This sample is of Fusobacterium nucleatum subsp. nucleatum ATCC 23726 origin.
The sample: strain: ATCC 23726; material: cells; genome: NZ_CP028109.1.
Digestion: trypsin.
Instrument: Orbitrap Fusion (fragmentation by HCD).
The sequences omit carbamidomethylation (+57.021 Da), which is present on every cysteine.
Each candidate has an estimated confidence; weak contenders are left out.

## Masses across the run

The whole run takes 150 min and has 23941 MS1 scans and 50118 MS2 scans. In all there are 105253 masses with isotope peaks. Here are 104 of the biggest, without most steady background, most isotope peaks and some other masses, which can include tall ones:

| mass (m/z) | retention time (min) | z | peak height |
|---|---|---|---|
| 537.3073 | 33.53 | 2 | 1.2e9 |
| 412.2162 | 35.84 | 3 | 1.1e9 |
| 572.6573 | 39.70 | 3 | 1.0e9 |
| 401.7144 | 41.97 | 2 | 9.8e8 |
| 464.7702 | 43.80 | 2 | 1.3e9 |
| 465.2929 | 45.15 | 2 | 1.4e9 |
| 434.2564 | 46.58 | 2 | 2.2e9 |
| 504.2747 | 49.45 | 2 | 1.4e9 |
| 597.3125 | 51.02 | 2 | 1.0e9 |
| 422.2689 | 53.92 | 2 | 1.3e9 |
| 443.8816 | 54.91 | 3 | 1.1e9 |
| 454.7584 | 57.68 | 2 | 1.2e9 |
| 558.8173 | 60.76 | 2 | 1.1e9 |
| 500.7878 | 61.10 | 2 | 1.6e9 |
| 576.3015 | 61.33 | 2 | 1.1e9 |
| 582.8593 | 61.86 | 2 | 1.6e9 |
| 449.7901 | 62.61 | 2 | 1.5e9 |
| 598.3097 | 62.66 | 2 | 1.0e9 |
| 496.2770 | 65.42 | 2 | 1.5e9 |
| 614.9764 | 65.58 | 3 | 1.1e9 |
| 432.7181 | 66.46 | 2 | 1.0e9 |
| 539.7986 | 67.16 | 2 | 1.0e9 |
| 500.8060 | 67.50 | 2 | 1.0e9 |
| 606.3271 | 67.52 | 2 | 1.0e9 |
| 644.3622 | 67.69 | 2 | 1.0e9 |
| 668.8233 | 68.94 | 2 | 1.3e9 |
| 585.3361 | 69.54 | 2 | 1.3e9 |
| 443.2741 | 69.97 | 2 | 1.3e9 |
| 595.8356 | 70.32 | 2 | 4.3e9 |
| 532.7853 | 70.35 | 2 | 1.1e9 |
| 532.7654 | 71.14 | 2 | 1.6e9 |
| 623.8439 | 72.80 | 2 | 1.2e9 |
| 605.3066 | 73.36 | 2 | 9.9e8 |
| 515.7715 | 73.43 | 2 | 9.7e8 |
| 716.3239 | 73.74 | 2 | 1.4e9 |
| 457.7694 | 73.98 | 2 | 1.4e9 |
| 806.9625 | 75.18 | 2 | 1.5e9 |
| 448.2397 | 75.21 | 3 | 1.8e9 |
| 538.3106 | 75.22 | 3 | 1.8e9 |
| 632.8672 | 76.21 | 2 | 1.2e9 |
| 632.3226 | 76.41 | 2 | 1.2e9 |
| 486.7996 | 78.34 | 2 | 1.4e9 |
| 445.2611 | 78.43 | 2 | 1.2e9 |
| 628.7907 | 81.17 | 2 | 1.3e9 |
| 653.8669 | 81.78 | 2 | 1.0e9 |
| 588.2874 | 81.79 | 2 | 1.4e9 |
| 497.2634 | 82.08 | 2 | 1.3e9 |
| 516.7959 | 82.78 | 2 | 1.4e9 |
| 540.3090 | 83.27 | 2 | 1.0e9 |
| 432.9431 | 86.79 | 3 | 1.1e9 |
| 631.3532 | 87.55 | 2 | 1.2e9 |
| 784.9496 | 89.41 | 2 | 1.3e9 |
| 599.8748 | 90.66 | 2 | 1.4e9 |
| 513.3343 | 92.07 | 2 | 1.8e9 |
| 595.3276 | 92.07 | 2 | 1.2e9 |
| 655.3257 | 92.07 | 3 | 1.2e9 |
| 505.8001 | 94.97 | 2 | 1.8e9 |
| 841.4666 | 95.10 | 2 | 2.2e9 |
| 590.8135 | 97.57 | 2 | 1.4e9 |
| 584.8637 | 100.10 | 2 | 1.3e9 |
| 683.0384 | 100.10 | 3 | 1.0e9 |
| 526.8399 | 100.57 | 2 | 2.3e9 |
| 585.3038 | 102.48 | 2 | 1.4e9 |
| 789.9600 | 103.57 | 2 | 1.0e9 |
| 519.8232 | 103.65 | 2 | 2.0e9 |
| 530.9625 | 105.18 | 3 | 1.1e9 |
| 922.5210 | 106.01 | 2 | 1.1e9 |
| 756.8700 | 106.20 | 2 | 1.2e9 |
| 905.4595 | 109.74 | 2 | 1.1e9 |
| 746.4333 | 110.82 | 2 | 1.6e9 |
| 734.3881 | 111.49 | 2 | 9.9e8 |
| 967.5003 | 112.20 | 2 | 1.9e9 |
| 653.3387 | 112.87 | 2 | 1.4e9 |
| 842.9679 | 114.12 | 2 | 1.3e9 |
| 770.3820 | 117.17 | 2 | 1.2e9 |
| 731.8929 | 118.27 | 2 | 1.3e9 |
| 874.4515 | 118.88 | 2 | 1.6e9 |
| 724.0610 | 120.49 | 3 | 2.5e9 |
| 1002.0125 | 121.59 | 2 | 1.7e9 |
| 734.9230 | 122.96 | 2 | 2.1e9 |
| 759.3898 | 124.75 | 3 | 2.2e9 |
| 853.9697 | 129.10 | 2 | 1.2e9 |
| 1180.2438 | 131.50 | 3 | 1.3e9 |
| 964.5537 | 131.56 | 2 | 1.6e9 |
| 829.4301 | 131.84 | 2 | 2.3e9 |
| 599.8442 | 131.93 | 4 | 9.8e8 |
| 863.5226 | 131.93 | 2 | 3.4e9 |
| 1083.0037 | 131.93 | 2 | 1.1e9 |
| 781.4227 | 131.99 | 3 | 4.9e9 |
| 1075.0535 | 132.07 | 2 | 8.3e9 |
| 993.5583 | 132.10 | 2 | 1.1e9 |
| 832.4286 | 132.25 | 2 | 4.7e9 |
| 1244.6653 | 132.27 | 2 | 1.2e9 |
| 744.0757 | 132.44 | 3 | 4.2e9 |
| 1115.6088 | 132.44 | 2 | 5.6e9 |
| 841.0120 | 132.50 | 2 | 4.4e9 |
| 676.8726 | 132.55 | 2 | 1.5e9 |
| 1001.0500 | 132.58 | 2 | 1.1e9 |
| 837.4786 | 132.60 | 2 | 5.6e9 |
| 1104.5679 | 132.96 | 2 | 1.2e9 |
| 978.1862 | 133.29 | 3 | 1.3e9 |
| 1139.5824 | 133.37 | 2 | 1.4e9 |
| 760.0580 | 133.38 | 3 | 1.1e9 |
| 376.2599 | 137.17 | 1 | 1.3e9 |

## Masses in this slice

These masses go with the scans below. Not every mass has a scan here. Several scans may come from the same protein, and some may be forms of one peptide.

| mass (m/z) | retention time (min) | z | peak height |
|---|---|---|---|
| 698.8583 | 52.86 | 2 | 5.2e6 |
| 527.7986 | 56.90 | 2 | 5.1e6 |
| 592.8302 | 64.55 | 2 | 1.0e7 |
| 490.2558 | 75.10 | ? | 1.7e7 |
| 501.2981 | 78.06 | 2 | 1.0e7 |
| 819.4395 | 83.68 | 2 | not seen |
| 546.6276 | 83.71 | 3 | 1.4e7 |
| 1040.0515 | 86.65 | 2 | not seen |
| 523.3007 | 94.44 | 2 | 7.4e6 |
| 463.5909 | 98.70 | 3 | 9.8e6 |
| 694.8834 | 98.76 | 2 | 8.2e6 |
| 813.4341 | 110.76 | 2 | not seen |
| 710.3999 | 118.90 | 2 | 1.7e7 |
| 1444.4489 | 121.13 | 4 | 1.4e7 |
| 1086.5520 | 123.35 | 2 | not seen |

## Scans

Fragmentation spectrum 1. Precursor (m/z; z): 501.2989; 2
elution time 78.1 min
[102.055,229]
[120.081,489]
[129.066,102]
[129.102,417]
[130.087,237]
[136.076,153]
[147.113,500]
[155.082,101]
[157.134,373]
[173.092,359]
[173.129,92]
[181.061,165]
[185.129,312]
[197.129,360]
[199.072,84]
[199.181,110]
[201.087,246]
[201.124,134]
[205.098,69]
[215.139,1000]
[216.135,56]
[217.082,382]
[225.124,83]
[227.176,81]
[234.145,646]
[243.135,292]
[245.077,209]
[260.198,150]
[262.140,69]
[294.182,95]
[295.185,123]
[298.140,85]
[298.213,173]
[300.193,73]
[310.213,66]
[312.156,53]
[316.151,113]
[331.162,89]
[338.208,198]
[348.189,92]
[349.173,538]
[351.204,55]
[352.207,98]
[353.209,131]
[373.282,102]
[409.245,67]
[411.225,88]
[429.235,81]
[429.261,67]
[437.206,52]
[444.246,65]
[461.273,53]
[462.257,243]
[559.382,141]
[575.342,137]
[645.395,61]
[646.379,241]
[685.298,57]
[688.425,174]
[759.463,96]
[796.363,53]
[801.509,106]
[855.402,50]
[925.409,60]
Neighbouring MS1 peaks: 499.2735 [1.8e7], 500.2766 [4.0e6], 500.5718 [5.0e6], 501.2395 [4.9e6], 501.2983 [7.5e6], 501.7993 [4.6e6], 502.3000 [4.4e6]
Top hit: AEIESVLLK
Chance of being right: 0.99
From: Efflux ABC transporter, permease protein (HMPREF0397_0844, D5RCA9)
Annotated peaks:
[102.055,229] imm. E
[120.081,489] unassigned
[129.066,102] unassigned
[129.102,417] y1-H2O
[130.087,237] y1-NH3
[136.076,153] unassigned
[147.113,500] y1
[155.082,101] unassigned
[157.134,373] unassigned
[173.092,359] a2
[173.129,92] unassigned
[181.061,165] unassigned
[185.129,312] unassigned
[197.129,360] unassigned
[199.072,84] unassigned
[199.181,110] unassigned
[201.087,246] b2
[201.124,134] unassigned
[205.098,69] unassigned
[215.139,1000] unassigned
[216.135,56] unassigned
[217.082,382] unassigned
[225.124,83] unassigned
[227.176,81] unassigned
[234.145,646] unassigned
[243.135,292] unassigned
[245.077,209] unassigned
[260.198,150] y2
[262.140,69] unassigned
[294.182,95] unassigned
[295.185,123] unassigned
[298.140,85] unassigned
[298.213,173] unassigned
[300.193,73] unassigned
[310.213,66] unassigned
[312.156,53] unassigned
[316.151,113] unassigned
[331.162,89] unassigned
[338.208,198] unassigned
[348.189,92] unassigned
[349.173,538] unassigned
[351.204,55] unassigned
[352.207,98] unassigned
[353.209,131] unassigned
[373.282,102] y3
[409.245,67] unassigned
[411.225,88] unassigned
[429.235,81] unassigned
[429.261,67] unassigned
[437.206,52] unassigned
[444.246,65] unassigned
[461.273,53] unassigned
[462.257,243] unassigned
[559.382,141] y5
[575.342,137] unassigned
[645.395,61] unassigned
[646.379,241] unassigned
[685.298,57] unassigned
[688.425,174] y6
[759.463,96] unassigned
[796.363,53] unassigned
[801.509,106] y7
[855.402,50] unassigned
[925.409,60] unassigned

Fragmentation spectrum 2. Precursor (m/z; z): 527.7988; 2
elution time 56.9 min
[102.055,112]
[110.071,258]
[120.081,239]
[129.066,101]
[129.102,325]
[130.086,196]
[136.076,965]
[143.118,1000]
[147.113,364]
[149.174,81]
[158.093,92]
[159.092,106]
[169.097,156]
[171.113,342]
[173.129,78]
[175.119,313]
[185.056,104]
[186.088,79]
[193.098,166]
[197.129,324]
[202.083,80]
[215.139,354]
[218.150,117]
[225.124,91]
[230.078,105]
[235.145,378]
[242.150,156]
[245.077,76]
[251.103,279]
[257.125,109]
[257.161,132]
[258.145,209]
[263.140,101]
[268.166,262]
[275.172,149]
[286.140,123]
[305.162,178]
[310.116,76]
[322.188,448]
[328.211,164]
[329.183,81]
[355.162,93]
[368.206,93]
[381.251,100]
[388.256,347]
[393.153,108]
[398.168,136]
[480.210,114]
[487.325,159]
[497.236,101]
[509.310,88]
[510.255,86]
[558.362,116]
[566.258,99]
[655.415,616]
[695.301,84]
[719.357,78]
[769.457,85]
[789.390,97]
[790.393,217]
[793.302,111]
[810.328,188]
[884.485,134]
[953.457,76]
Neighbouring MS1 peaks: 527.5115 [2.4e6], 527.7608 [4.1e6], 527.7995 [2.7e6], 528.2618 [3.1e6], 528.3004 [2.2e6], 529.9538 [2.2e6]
Top hit: GLDNPAVLQK
Chance of being right: 0.99
From: DUF1858 domain-containing protein (HMPREF0397_1696, D5RER1)
Annotated peaks:
[102.055,112] unassigned
[110.071,258] unassigned
[120.081,239] unassigned
[129.066,101] unassigned
[129.102,325] y1-H2O
[130.086,196] y1-NH3
[136.076,965] unassigned
[143.118,1000] a2
[147.113,364] y1
[149.174,81] unassigned
[158.093,92] unassigned
[159.092,106] unassigned
[169.097,156] unassigned
[171.113,342] b2
[173.129,78] unassigned
[175.119,313] unassigned
[185.056,104] unassigned
[186.088,79] unassigned
[193.098,166] unassigned
[197.129,324] unassigned
[202.083,80] unassigned
[215.139,354] unassigned
[218.150,117] unassigned
[225.124,91] unassigned
[230.078,105] unassigned
[235.145,378] unassigned
[242.150,156] unassigned
[245.077,76] unassigned
[251.103,279] unassigned
[257.125,109] unassigned
[257.161,132] y2-H2O
[258.145,209] a3
[263.140,101] unassigned
[268.166,262] int PAV
[275.172,149] y2
[286.140,123] b3
[305.162,178] unassigned
[310.116,76] unassigned
[322.188,448] unassigned
[328.211,164] y6^2
[329.183,81] unassigned
[355.162,93] unassigned
[368.206,93] unassigned
[381.251,100] int PAVL
[388.256,347] y3
[393.153,108] unassigned
[398.168,136] int DNPA
[480.210,114] b5-NH3
[487.325,159] y4
[497.236,101] b5
[509.310,88] int PAVLQ
[510.255,86] unassigned
[558.362,116] y5
[566.258,99] unassigned
[655.415,616] y6
[695.301,84] unassigned
[719.357,78] unassigned
[769.457,85] y7
[789.390,97] unassigned
[790.393,217] unassigned
[793.302,111] unassigned
[810.328,188] unassigned
[884.485,134] y8
[953.457,76] unassigned

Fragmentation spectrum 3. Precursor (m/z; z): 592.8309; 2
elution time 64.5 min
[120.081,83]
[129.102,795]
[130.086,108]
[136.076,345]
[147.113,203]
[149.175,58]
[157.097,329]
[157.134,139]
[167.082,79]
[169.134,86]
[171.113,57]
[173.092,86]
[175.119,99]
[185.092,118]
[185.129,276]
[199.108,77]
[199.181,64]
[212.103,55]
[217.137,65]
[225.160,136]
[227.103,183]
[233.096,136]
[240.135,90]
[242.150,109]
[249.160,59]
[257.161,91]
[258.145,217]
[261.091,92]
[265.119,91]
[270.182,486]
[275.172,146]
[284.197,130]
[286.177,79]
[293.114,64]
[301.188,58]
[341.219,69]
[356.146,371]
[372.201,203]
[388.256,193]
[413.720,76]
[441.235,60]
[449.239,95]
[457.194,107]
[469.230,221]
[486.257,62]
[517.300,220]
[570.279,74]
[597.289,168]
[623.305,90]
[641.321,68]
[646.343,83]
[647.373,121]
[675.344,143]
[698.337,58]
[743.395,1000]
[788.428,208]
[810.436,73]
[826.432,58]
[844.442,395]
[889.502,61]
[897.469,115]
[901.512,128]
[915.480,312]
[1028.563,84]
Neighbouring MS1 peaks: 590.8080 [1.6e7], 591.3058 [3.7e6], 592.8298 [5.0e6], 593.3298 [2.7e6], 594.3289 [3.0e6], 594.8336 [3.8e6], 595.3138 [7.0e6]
Top hit: GVLATPEELQK
Chance of being right: 0.99
From: Large ribosomal subunit protein bL9 (rplI, Q8RI10)
Annotated peaks:
[120.081,83] unassigned
[129.102,795] a2
[130.086,108] y1-NH3
[136.076,345] unassigned
[147.113,203] y1
[149.175,58] unassigned
[157.097,329] b2
[157.134,139] int LA-CO
[167.082,79] unassigned
[169.134,86] unassigned
[171.113,57] int TP-CO
[173.092,86] int AT
[175.119,99] unassigned
[185.092,118] unassigned
[185.129,276] int LA
[199.108,77] int TP
[199.181,64] unassigned
[212.103,55] unassigned
[217.137,65] unassigned
[225.160,136] unassigned
[227.103,183] int PE
[233.096,136] unassigned
[240.135,90] unassigned
[242.150,109] int LQ
[249.160,59] unassigned
[257.161,91] y2-H2O
[258.145,217] y2-NH3
[261.091,92] unassigned
[265.119,91] unassigned
[270.182,486] b3
[275.172,146] y2
[284.197,130] int VLA
[286.177,79] int LAT
[293.114,64] unassigned
[301.188,58] unassigned
[341.219,69] b4
[356.146,371] int PEE
[372.201,203] y6^2
[388.256,193] y3
[413.720,76] y7-H2O^2
[441.235,60] unassigned
[449.239,95] y8-H2O^2
[457.194,107] int TPEE
[469.230,221] int PEEL
[486.257,62] unassigned
[517.300,220] y4
[570.279,74] unassigned
[597.289,168] int PEELQ
[623.305,90] unassigned
[641.321,68] unassigned
[646.343,83] y5
[647.373,121] unassigned
[675.344,143] unassigned
[698.337,58] unassigned
[743.395,1000] y6
[788.428,208] unassigned
[810.436,73] unassigned
[826.432,58] y7-H2O
[844.442,395] y7
[889.502,61] unassigned
[897.469,115] y8-H2O
[901.512,128] unassigned
[915.480,312] y8
[1028.563,84] y9

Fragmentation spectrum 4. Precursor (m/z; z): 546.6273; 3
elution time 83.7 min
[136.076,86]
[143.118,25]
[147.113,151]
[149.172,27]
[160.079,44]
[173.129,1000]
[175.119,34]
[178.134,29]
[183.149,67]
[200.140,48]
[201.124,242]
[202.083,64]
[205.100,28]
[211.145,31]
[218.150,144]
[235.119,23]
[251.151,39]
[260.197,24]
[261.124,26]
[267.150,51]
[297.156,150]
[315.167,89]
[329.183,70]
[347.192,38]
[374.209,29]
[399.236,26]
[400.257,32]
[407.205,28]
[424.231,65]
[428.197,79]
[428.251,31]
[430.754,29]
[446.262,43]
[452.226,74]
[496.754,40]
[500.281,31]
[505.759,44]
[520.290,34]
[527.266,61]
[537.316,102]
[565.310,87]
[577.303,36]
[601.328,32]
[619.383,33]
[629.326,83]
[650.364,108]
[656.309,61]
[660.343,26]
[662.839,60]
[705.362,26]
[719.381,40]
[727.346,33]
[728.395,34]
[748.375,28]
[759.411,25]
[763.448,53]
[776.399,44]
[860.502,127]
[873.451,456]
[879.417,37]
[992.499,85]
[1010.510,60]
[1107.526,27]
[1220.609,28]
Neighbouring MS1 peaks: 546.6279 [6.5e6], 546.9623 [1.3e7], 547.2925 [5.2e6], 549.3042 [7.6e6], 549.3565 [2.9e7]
Top hit: SLLSNLHPAQMVEAK
Chance of being right: 0.99
From: DUF1858 domain-containing protein (HMPREF0397_1696, D5RER1)
Annotated peaks:
[136.076,86] unassigned
[143.118,25] unassigned
[147.113,151] y1
[149.172,27] unassigned
[160.079,44] unassigned
[173.129,1000] a2
[175.119,34] unassigned
[178.134,29] unassigned
[183.149,67] unassigned
[200.140,48] y2-H2O
[201.124,242] b2
[202.083,64] int SN
[205.100,28] unassigned
[211.145,31] unassigned
[218.150,144] y2
[235.119,23] int HP
[251.151,39] int LH
[260.197,24] unassigned
[261.124,26] unassigned
[267.150,51] unassigned
[297.156,150] int PAQ
[315.167,89] int LSN
[329.183,70] y3-H2O
[347.192,38] y3
[374.209,29] b7-H2O^2
[399.236,26] unassigned
[400.257,32] unassigned
[407.205,28] unassigned
[424.231,65] unassigned
[428.197,79] int PAQM
[428.251,31] y4-H2O
[430.754,29] unassigned
[446.262,43] y4
[452.226,74] int SNLH
[496.754,40] y9-H2O^2
[500.281,31] unassigned
[505.759,44] y9^2
[520.290,34] unassigned
[527.266,61] int PAQMV
[537.316,102] unassigned
[565.310,87] unassigned
[577.303,36] y5
[601.328,32] unassigned
[619.383,33] unassigned
[629.326,83] unassigned
[650.364,108] unassigned
[656.309,61] int PAQMVE
[660.343,26] unassigned
[662.839,60] y12^2
[705.362,26] y6
[719.381,40] y13^2
[727.346,33] unassigned
[728.395,34] unassigned
[748.375,28] unassigned
[759.411,25] unassigned
[763.448,53] unassigned
[776.399,44] y7
[860.502,127] unassigned
[873.451,456] y8
[879.417,37] unassigned
[992.499,85] y9-H2O
[1010.510,60] y9
[1107.526,27] unassigned
[1220.609,28] y11-NH3

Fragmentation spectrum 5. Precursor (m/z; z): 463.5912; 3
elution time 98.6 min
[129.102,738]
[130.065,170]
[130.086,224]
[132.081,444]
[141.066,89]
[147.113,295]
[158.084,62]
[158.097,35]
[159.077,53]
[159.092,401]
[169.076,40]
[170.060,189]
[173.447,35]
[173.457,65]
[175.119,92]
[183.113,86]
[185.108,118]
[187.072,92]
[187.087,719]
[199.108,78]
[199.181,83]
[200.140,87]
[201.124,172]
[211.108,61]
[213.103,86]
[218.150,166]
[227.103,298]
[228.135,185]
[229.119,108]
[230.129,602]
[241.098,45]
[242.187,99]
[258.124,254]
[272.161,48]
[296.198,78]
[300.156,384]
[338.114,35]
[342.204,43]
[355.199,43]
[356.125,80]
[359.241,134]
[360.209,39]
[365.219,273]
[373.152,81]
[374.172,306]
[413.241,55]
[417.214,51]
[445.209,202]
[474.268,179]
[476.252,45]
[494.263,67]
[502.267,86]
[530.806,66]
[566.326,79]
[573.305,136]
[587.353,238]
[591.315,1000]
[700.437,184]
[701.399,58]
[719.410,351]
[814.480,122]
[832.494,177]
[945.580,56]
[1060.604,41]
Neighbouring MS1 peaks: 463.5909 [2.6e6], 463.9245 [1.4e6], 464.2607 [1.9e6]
Top hit: AWADLLKPEFAK
Chance of being right: 0.98
From: DUF1858 domain-containing protein (HMPREF0397_1696, D5RER1)
Annotated peaks:
[129.102,738] y1-H2O
[130.065,170] unassigned
[130.086,224] y1-NH3
[132.081,444] unassigned
[141.066,89] unassigned
[147.113,295] y1
[158.084,62] unassigned
[158.097,35] unassigned
[159.077,53] int AD-CO
[159.092,401] imm. W
[169.076,40] unassigned
[170.060,189] unassigned
[173.447,35] unassigned
[173.457,65] unassigned
[175.119,92] unassigned
[183.113,86] y3^2
[185.108,118] unassigned
[187.072,92] int AD
[187.087,719] unassigned
[199.108,78] int PE-CO
[199.181,83] unassigned
[200.140,87] y2-H2O
[201.124,172] y2-NH3
[211.108,61] unassigned
[213.103,86] unassigned
[218.150,166] y2
[227.103,298] int PE
[228.135,185] unassigned
[229.119,108] int DL
[230.129,602] a2
[241.098,45] unassigned
[242.187,99] int LK
[258.124,254] b2
[272.161,48] unassigned
[296.198,78] unassigned
[300.156,384] int ADL
[338.114,35] unassigned
[342.204,43] int DLL
[355.199,43] int KPE
[356.125,80] unassigned
[359.241,134] unassigned
[360.209,39] y6^2
[365.219,273] y3
[373.152,81] int WAD
[374.172,306] int PEF
[413.241,55] int ADLL
[417.214,51] unassigned
[445.209,202] int PEFA
[474.268,179] unassigned
[476.252,45] y4-H2O
[494.263,67] y4
[502.267,86] int KPEF
[530.806,66] y9^2
[566.326,79] y10^2
[573.305,136] y5-H2O
[587.353,238] unassigned
[591.315,1000] y5
[700.437,184] unassigned
[701.399,58] y6-H2O
[719.410,351] y6
[814.480,122] y7-H2O
[832.494,177] y7
[945.580,56] y8
[1060.604,41] y9

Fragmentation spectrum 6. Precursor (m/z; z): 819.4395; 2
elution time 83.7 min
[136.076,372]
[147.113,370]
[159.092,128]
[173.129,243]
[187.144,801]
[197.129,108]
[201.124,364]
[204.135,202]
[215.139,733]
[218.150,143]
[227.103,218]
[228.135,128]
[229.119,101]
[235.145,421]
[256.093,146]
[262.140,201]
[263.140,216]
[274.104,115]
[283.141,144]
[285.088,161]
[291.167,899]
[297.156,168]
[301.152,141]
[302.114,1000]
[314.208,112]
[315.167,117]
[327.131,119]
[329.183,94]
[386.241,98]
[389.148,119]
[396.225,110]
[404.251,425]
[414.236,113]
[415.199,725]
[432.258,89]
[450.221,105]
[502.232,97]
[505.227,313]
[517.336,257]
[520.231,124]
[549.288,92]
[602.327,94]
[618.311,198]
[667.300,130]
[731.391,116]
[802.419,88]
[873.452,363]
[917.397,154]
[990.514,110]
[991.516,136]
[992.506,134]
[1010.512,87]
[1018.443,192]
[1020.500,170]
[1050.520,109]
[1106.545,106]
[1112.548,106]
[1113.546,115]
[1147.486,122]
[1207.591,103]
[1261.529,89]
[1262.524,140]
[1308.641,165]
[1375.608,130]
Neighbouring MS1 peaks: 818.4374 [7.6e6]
The same neutral mass as scan 4, at another charge and at about the same time. The peaks in common include that scan's b2, y1, y2, y8 and y9.
Top hit: SLLSNLHPAQMVEAK
Chance of being right: 0.90
From: DUF1858 domain-containing protein (HMPREF0397_1696, D5RER1)
Annotated peaks:
[136.076,372] unassigned
[147.113,370] y1
[159.092,128] unassigned
[173.129,243] a2
[187.144,801] unassigned
[197.129,108] unassigned
[201.124,364] b2
[204.135,202] unassigned
[215.139,733] unassigned
[218.150,143] y2
[227.103,218] unassigned
[228.135,128] unassigned
[229.119,101] unassigned
[235.145,421] unassigned
[256.093,146] unassigned
[262.140,201] unassigned
[263.140,216] unassigned
[274.104,115] unassigned
[283.141,144] unassigned
[285.088,161] unassigned
[291.167,899] unassigned
[297.156,168] unassigned
[301.152,141] unassigned
[302.114,1000] unassigned
[314.208,112] b3
[315.167,117] unassigned
[327.131,119] unassigned
[329.183,94] y3-H2O
[386.241,98] unassigned
[389.148,119] unassigned
[396.225,110] unassigned
[404.251,425] unassigned
[414.236,113] unassigned
[415.199,725] unassigned
[432.258,89] unassigned
[450.221,105] unassigned
[502.232,97] unassigned
[505.227,313] unassigned
[517.336,257] unassigned
[520.231,124] unassigned
[549.288,92] unassigned
[602.327,94] unassigned
[618.311,198] unassigned
[667.300,130] unassigned
[731.391,116] unassigned
[802.419,88] unassigned
[873.452,363] y8
[917.397,154] unassigned
[990.514,110] unassigned
[991.516,136] unassigned
[992.506,134] y9-H2O
[1010.512,87] y9
[1018.443,192] unassigned
[1020.500,170] unassigned
[1050.520,109] unassigned
[1106.545,106] unassigned
[1112.548,106] unassigned
[1113.546,115] unassigned
[1147.486,122] unassigned
[1207.591,103] unassigned
[1261.529,89] unassigned
[1262.524,140] unassigned
[1308.641,165] unassigned
[1375.608,130] unassigned

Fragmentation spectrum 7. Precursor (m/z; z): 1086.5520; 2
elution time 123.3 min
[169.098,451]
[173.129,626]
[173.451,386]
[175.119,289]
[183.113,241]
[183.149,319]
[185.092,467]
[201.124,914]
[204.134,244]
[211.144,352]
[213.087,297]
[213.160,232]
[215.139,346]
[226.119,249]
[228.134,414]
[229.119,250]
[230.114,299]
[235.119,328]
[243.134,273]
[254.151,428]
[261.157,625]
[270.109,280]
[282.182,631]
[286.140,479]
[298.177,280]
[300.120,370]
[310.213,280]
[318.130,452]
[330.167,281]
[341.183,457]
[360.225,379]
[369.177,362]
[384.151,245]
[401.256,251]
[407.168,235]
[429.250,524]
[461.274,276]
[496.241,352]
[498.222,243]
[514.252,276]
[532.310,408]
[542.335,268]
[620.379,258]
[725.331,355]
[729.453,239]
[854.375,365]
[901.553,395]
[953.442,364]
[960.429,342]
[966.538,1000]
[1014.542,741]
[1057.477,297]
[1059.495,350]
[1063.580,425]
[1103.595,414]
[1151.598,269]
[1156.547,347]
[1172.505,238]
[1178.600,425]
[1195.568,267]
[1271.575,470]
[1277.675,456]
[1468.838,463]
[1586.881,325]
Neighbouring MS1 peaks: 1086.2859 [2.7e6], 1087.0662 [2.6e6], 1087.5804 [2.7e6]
Top hit: DPHGDYSMIGVVPAIFIVNK
Chance of being right: 0.70
Runners-up: something else (0.30)
From: DUF1858 domain-containing protein (HMPREF0397_1696, D5RER1), if the peptide is right
Annotated peaks:
[169.098,451] unassigned
[173.129,626] unassigned
[173.451,386] unassigned
[175.119,289] unassigned
[183.113,241] unassigned
[183.149,319] unassigned
[185.092,467] a2
[201.124,914] unassigned
[204.134,244] unassigned
[211.144,352] unassigned
[213.087,297] b2
[213.160,232] unassigned
[215.139,346] unassigned
[226.119,249] unassigned
[228.134,414] unassigned
[229.119,250] unassigned
[230.114,299] unassigned
[235.119,328] unassigned
[243.134,273] unassigned
[254.151,428] unassigned
[261.157,625] y2
[270.109,280] unassigned
[282.182,631] unassigned
[286.140,479] unassigned
[298.177,280] unassigned
[300.120,370] unassigned
[310.213,280] unassigned
[318.130,452] unassigned
[330.167,281] unassigned
[341.183,457] unassigned
[360.225,379] y3
[369.177,362] unassigned
[384.151,245] unassigned
[401.256,251] unassigned
[407.168,235] b4
[429.250,524] unassigned
[461.274,276] unassigned
[496.241,352] unassigned
[498.222,243] unassigned
[514.252,276] unassigned
[532.310,408] unassigned
[542.335,268] unassigned
[620.379,258] y5
[725.331,355] unassigned
[729.453,239] unassigned
[854.375,365] unassigned
[901.553,395] y8
[953.442,364] unassigned
[960.429,342] unassigned
[966.538,1000] unassigned
[1014.542,741] unassigned
[1057.477,297] unassigned
[1059.495,350] unassigned
[1063.580,425] unassigned
[1103.595,414] unassigned
[1151.598,269] unassigned
[1156.547,347] unassigned
[1172.505,238] b11
[1178.600,425] unassigned
[1195.568,267] unassigned
[1271.575,470] b12
[1277.675,456] unassigned
[1468.838,463] unassigned
[1586.881,325] unassigned

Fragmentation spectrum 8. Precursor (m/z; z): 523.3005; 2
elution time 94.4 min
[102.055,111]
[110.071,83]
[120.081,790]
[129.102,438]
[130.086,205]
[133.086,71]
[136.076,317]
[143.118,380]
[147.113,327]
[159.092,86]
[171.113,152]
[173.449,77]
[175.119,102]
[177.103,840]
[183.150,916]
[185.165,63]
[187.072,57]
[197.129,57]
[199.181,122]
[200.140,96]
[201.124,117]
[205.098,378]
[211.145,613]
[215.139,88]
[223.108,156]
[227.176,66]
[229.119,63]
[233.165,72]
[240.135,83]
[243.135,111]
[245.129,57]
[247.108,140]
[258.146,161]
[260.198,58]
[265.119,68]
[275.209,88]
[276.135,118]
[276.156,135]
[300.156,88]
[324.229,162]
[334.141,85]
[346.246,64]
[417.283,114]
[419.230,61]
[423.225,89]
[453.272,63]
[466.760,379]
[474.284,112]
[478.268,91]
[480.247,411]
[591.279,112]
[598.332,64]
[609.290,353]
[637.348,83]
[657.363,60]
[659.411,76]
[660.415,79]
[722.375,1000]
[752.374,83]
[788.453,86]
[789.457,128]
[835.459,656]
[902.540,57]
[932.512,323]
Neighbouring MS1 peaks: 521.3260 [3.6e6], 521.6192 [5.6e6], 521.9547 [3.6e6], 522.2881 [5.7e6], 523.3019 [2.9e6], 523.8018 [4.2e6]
Top hit: IPLLEGFEK
Chance of being right: 0.99
From: DUF1858 domain-containing protein (HMPREF0397_1696, D5RER1)
Annotated peaks:
[102.055,111] imm. E
[110.071,83] unassigned
[120.081,790] imm. F
[129.102,438] y1-H2O
[130.086,205] y1-NH3
[133.086,71] unassigned
[136.076,317] unassigned
[143.118,380] unassigned
[147.113,327] y1
[159.092,86] unassigned
[171.113,152] unassigned
[173.449,77] unassigned
[175.119,102] unassigned
[177.103,840] int GF-CO
[183.150,916] a2
[185.165,63] unassigned
[187.072,57] int EG
[197.129,57] unassigned
[199.181,122] int LL-CO
[200.140,96] unassigned
[201.124,117] unassigned
[205.098,378] int GF
[211.145,613] b2
[215.139,88] int LE-CO
[223.108,156] unassigned
[227.176,66] int LL
[229.119,63] unassigned
[233.165,72] unassigned
[240.135,83] unassigned
[243.135,111] int LE
[245.129,57] unassigned
[247.108,140] unassigned
[258.146,161] y2-H2O
[260.198,58] unassigned
[265.119,68] unassigned
[275.209,88] unassigned
[276.135,118] unassigned
[276.156,135] y2
[300.156,88] int LEG
[324.229,162] b3
[334.141,85] int EGF
[346.246,64] unassigned
[417.283,114] unassigned
[419.230,61] unassigned
[423.225,89] y3
[453.272,63] int PLLE
[466.760,379] y8^2
[474.284,112] unassigned
[478.268,91] unassigned
[480.247,411] y4
[591.279,112] y5-H2O
[598.332,64] unassigned
[609.290,353] y5
[637.348,83] unassigned
[657.363,60] int PLLEGF
[659.411,76] unassigned
[660.415,79] unassigned
[722.375,1000] y6
[752.374,83] unassigned
[788.453,86] unassigned
[789.457,128] unassigned
[835.459,656] y7
[902.540,57] unassigned
[932.512,323] y8

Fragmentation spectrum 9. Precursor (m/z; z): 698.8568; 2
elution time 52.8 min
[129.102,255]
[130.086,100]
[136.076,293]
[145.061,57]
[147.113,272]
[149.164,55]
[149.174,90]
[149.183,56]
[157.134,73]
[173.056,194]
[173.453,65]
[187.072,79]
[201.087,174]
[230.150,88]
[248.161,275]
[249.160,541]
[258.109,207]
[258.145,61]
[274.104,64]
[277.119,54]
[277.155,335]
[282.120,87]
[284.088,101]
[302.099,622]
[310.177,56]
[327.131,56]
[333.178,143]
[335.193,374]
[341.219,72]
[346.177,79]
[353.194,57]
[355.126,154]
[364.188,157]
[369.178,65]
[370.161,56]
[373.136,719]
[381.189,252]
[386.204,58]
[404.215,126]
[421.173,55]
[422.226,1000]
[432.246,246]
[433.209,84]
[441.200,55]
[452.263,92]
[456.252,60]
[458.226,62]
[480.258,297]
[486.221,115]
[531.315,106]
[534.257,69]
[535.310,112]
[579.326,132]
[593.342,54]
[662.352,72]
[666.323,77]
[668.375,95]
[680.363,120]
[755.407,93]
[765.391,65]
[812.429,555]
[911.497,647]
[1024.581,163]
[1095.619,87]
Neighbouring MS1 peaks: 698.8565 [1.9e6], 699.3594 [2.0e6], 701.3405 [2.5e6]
Top hit: DGEAIVGSHVVGEK
Chance of being right: 0.99
From: Efflux ABC transporter, permease protein (HMPREF0397_0844, D5RCA9)
Annotated peaks:
[129.102,255] y1-H2O
[130.086,100] y1-NH3
[136.076,293] unassigned
[145.061,57] a2
[147.113,272] y1
[149.164,55] unassigned
[149.174,90] unassigned
[149.183,56] unassigned
[157.134,73] unassigned
[173.056,194] b2
[173.453,65] unassigned
[187.072,79] int GE
[201.087,174] int EA
[230.150,88] unassigned
[248.161,275] unassigned
[249.160,541] unassigned
[258.109,207] int GEA
[258.145,61] y2-H2O
[274.104,64] a3
[277.119,54] unassigned
[277.155,335] unassigned
[282.120,87] int GSH
[284.088,101] b3-H2O
[302.099,622] b3
[310.177,56] unassigned
[327.131,56] unassigned
[333.178,143] y3
[335.193,374] unassigned
[341.219,72] int AIVG
[346.177,79] unassigned
[353.194,57] unassigned
[355.126,154] b4-H2O
[364.188,157] unassigned
[369.178,65] unassigned
[370.161,56] unassigned
[373.136,719] b4
[381.189,252] int VGSH
[386.204,58] unassigned
[404.215,126] unassigned
[421.173,55] unassigned
[422.226,1000] unassigned
[432.246,246] y4
[433.209,84] unassigned
[441.200,55] unassigned
[452.263,92] unassigned
[456.252,60] y9^2
[458.226,62] a5
[480.258,297] unassigned
[486.221,115] b5
[531.315,106] y5
[534.257,69] unassigned
[535.310,112] unassigned
[579.326,132] unassigned
[593.342,54] unassigned
[662.352,72] unassigned
[666.323,77] unassigned
[668.375,95] y6
[680.363,120] unassigned
[755.407,93] y7
[765.391,65] unassigned
[812.429,555] y8
[911.497,647] y9
[1024.581,163] y10
[1095.619,87] y11

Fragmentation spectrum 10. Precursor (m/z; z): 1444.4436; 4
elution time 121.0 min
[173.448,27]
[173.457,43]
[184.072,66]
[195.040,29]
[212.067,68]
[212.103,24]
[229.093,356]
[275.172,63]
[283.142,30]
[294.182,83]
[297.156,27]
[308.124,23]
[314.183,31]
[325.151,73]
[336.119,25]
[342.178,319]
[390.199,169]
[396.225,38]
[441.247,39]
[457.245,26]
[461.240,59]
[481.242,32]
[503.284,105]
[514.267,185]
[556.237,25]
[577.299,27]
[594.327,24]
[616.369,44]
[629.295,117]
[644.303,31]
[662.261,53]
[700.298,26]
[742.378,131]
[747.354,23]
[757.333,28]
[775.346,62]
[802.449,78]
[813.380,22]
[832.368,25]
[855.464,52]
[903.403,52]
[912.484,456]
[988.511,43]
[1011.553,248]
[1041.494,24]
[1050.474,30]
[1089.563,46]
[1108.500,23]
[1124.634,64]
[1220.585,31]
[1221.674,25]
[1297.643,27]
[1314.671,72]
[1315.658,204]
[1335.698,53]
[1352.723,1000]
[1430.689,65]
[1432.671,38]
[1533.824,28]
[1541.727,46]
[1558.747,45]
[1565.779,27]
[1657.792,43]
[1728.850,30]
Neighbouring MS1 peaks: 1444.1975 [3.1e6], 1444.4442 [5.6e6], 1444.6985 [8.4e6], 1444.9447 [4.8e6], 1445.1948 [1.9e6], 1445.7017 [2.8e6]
Top hit: not identified

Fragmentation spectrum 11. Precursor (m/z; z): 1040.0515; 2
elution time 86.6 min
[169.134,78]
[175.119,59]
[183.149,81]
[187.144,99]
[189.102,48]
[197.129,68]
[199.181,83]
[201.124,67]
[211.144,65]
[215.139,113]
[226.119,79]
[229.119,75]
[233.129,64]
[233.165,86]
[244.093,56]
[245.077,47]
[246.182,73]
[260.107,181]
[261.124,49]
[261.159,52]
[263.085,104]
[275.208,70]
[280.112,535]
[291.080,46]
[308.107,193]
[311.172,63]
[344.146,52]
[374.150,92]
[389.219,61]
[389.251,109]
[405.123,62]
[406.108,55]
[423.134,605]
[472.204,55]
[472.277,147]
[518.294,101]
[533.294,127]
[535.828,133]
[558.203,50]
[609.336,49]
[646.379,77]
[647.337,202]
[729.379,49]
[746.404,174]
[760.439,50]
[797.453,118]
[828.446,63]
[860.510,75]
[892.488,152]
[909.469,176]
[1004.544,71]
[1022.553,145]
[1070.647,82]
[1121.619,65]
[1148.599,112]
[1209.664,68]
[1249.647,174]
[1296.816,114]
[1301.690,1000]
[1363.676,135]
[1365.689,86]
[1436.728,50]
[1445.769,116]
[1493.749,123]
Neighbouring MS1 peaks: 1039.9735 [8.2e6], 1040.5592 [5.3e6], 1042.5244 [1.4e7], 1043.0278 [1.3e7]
Top hit: AVGDTLANQGLFPSVHPEVK
Chance of being right: 0.90
From: DUF1858 domain-containing protein (HMPREF0397_1696, D5RER1)
Annotated peaks:
[169.134,78] unassigned
[175.119,59] unassigned
[183.149,81] unassigned
[187.144,99] unassigned
[189.102,48] unassigned
[197.129,68] unassigned
[199.181,83] unassigned
[201.124,67] unassigned
[211.144,65] unassigned
[215.139,113] unassigned
[226.119,79] unassigned
[229.119,75] unassigned
[233.129,64] unassigned
[233.165,86] unassigned
[244.093,56] unassigned
[245.077,47] unassigned
[246.182,73] y2
[260.107,181] unassigned
[261.124,49] unassigned
[261.159,52] unassigned
[263.085,104] unassigned
[275.208,70] unassigned
[280.112,535] unassigned
[291.080,46] unassigned
[308.107,193] unassigned
[311.172,63] unassigned
[344.146,52] unassigned
[374.150,92] unassigned
[389.219,61] unassigned
[389.251,109] unassigned
[405.123,62] unassigned
[406.108,55] unassigned
[423.134,605] unassigned
[472.204,55] unassigned
[472.277,147] y4
[518.294,101] unassigned
[533.294,127] unassigned
[535.828,133] unassigned
[558.203,50] unassigned
[609.336,49] y5
[646.379,77] unassigned
[647.337,202] unassigned
[729.379,49] unassigned
[746.404,174] unassigned
[760.439,50] unassigned
[797.453,118] unassigned
[828.446,63] unassigned
[860.510,75] unassigned
[892.488,152] y8
[909.469,176] unassigned
[1004.544,71] unassigned
[1022.553,145] unassigned
[1070.647,82] unassigned
[1121.619,65] unassigned
[1148.599,112] unassigned
[1209.664,68] y11
[1249.647,174] unassigned
[1296.816,114] unassigned
[1301.690,1000] unassigned
[1363.676,135] unassigned
[1365.689,86] unassigned
[1436.728,50] unassigned
[1445.769,116] unassigned
[1493.749,123] unassigned
Probably mixed in: CFDYGADEVLYVEENKK/2 at m/z 1039.97, with 275.208: y2 | 308.107: b2 | 389.251: y3 | 423.134: b3 | 518.294: y4 | 647.337: y5 | 746.404: y6 | 909.469: y7 | 1022.553: y8 | 1121.619: y9 | 1365.689: y11 | 1436.728: y12 | 1493.749: y13

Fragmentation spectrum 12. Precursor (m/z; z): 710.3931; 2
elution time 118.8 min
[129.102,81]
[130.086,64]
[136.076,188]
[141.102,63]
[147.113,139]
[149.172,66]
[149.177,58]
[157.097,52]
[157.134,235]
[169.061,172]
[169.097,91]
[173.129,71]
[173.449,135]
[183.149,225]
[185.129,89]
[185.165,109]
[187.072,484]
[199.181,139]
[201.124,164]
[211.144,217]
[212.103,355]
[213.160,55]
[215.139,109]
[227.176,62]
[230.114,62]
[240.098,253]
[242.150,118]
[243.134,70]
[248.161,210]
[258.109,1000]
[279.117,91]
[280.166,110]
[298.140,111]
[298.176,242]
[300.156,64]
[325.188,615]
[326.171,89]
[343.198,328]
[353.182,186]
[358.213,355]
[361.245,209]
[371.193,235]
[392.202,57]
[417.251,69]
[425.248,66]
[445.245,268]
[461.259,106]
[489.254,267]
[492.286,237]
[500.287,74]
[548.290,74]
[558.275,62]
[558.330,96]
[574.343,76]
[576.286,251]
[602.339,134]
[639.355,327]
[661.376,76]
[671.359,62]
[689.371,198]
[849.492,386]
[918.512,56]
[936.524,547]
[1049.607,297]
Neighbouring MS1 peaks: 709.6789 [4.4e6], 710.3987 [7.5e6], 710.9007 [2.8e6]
Top hit: EGAIISPIFMLTK
Chance of being right: 0.90
From: DUF1858 domain-containing protein (HMPREF0397_1696, D5RER1)
Annotated peaks:
[129.102,81] y1-H2O
[130.086,64] y1-NH3
[136.076,188] unassigned
[141.102,63] unassigned
[147.113,139] y1
[149.172,66] unassigned
[149.177,58] unassigned
[157.097,52] unassigned
[157.134,235] int AI-CO
[169.061,172] b2-H2O
[169.097,91] unassigned
[173.129,71] int IS-CO
[173.449,135] unassigned
[183.149,225] int PI-CO
[185.129,89] int AI
[185.165,109] unassigned
[187.072,484] b2
[199.181,139] int II-CO
[201.124,164] int IS
[211.144,217] int PI
[212.103,355] unassigned
[213.160,55] unassigned
[215.139,109] int LT
[227.176,62] int II
[230.114,62] a3
[240.098,253] b3-H2O
[242.150,118] int GAI
[243.134,70] unassigned
[248.161,210] y2
[258.109,1000] b3
[279.117,91] int FM
[280.166,110] int ISP-H2O
[298.140,111] unassigned
[298.176,242] int ISP
[300.156,64] unassigned
[325.188,615] unassigned
[326.171,89] unassigned
[343.198,328] a4
[353.182,186] b4-H2O
[358.213,355] int PIF
[361.245,209] y3
[371.193,235] b4
[392.202,57] int IFM
[417.251,69] unassigned
[425.248,66] y7^2
[445.245,268] int SPIF
[461.259,106] unassigned
[489.254,267] int PIFM
[492.286,237] y4
[500.287,74] unassigned
[548.290,74] unassigned
[558.275,62] unassigned
[558.330,96] unassigned
[574.343,76] unassigned
[576.286,251] unassigned
[602.339,134] int PIFML
[639.355,327] y5
[661.376,76] unassigned
[671.359,62] unassigned
[689.371,198] unassigned
[849.492,386] y7
[918.512,56] y8-H2O
[936.524,547] y8
[1049.607,297] y9

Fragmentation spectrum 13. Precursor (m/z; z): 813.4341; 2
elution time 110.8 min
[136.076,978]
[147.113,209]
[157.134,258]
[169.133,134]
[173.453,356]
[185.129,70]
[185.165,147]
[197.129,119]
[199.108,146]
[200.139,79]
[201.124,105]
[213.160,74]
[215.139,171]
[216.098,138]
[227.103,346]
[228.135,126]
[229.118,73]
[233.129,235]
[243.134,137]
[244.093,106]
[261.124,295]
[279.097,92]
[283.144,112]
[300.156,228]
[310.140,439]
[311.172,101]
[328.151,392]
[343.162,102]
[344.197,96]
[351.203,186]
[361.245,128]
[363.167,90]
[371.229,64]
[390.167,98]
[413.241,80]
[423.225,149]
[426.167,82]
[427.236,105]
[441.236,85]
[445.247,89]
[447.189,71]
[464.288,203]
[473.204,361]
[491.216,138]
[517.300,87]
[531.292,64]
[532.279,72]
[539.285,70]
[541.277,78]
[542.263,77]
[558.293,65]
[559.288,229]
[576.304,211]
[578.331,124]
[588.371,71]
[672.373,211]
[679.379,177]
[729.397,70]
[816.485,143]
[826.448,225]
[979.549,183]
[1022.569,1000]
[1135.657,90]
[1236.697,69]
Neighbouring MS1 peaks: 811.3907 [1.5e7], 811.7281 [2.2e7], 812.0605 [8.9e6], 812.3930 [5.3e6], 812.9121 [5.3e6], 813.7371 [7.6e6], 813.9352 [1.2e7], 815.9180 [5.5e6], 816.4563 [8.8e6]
Top hit: YPETIPVFTNIGFK
Chance of being right: 0.99
From: DUF1858 domain-containing protein (HMPREF0397_1696, D5RER1)
Annotated peaks:
[136.076,978] imm. Y
[147.113,209] y1
[157.134,258] unassigned
[169.133,134] unassigned
[173.453,356] unassigned
[185.129,70] unassigned
[185.165,147] unassigned
[197.129,119] unassigned
[199.108,146] unassigned
[200.139,79] unassigned
[201.124,105] unassigned
[213.160,74] unassigned
[215.139,171] unassigned
[216.098,138] unassigned
[227.103,346] unassigned
[228.135,126] unassigned
[229.118,73] unassigned
[233.129,235] a2
[243.134,137] unassigned
[244.093,106] unassigned
[261.124,295] b2
[279.097,92] unassigned
[283.144,112] unassigned
[300.156,228] unassigned
[310.140,439] int PET-H2O
[311.172,101] unassigned
[328.151,392] int PET
[343.162,102] unassigned
[344.197,96] int PVF
[351.203,186] y3
[361.245,128] unassigned
[363.167,90] int FTN
[371.229,64] unassigned
[390.167,98] b3
[413.241,80] unassigned
[423.225,149] unassigned
[426.167,82] unassigned
[427.236,105] unassigned
[441.236,85] int PETI
[445.247,89] int PVFT
[447.189,71] unassigned
[464.288,203] y4
[473.204,361] b4-H2O
[491.216,138] b4
[517.300,87] unassigned
[531.292,64] unassigned
[532.279,72] unassigned
[539.285,70] unassigned
[541.277,78] unassigned
[542.263,77] unassigned
[558.293,65] unassigned
[559.288,229] int PVFTN
[576.304,211] unassigned
[578.331,124] y5
[588.371,71] unassigned
[672.373,211] int PVFTNI
[679.379,177] y6
[729.397,70] unassigned
[816.485,143] unassigned
[826.448,225] y7
[979.549,183] unassigned
[1022.569,1000] y9
[1135.657,90] y10
[1236.697,69] y11
Probably mixed in: AIDNNKTEFDYFYDINLTIK/3 at m/z 813.07, with 185.129: b2 | 300.156: b3 | 361.245: y3 | 588.371: y5 | 816.485: y7 | 979.549: y8

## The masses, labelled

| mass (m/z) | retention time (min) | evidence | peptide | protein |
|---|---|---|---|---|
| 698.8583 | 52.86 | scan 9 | DGEAIVGSHVVGEK | Efflux ABC transporter, permease protein (D5RCA9) |
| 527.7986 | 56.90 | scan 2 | GLDNPAVLQK | DUF1858 domain-containing protein (D5RER1) |
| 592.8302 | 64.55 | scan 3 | GVLATPEELQK | rplI |
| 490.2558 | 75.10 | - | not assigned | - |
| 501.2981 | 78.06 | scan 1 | AEIESVLLK | Efflux ABC transporter, permease protein (D5RCA9) |
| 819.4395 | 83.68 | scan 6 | SLLSNLHPAQMVEAK | DUF1858 domain-containing protein (D5RER1) |
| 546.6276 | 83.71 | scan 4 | SLLSNLHPAQMVEAK | DUF1858 domain-containing protein (D5RER1) |
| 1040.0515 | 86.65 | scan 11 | AVGDTLANQGLFPSVHPEVK | DUF1858 domain-containing protein (D5RER1) |
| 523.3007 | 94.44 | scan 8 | IPLLEGFEK | DUF1858 domain-containing protein (D5RER1) |
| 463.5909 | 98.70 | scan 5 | AWADLLKPEFAK | DUF1858 domain-containing protein (D5RER1) |
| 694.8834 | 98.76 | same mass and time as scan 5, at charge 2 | AWADLLKPEFAK | DUF1858 domain-containing protein (D5RER1) |
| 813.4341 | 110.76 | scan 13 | YPETIPVFTNIGFK | DUF1858 domain-containing protein (D5RER1) |
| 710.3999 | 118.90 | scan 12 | EGAIISPIFMLTK | DUF1858 domain-containing protein (D5RER1) |
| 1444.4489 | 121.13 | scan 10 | not assigned | - |
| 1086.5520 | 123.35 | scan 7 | DPHGDYSMIGVVPAIFIVNK (uncertain) | DUF1858 domain-containing protein (D5RER1), if the peptide is right |

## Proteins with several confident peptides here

- Scans 1 and 9: 2 peptides of Efflux ABC transporter, permease protein (HMPREF0397_0844, D5RCA9). These scans cover residues 70-78 and 148-161 of its 401 residues.
- Scans 2, 4, 5, 6, 8, 11, 12 and 13: 7 peptides of DUF1858 domain-containing protein (HMPREF0397_1696, D5RER1). These scans cover residues 16-39, 94-102, 218-229, 263-277, 305-317 and 335-354 of its 392 residues. Scan 7 may belong here too.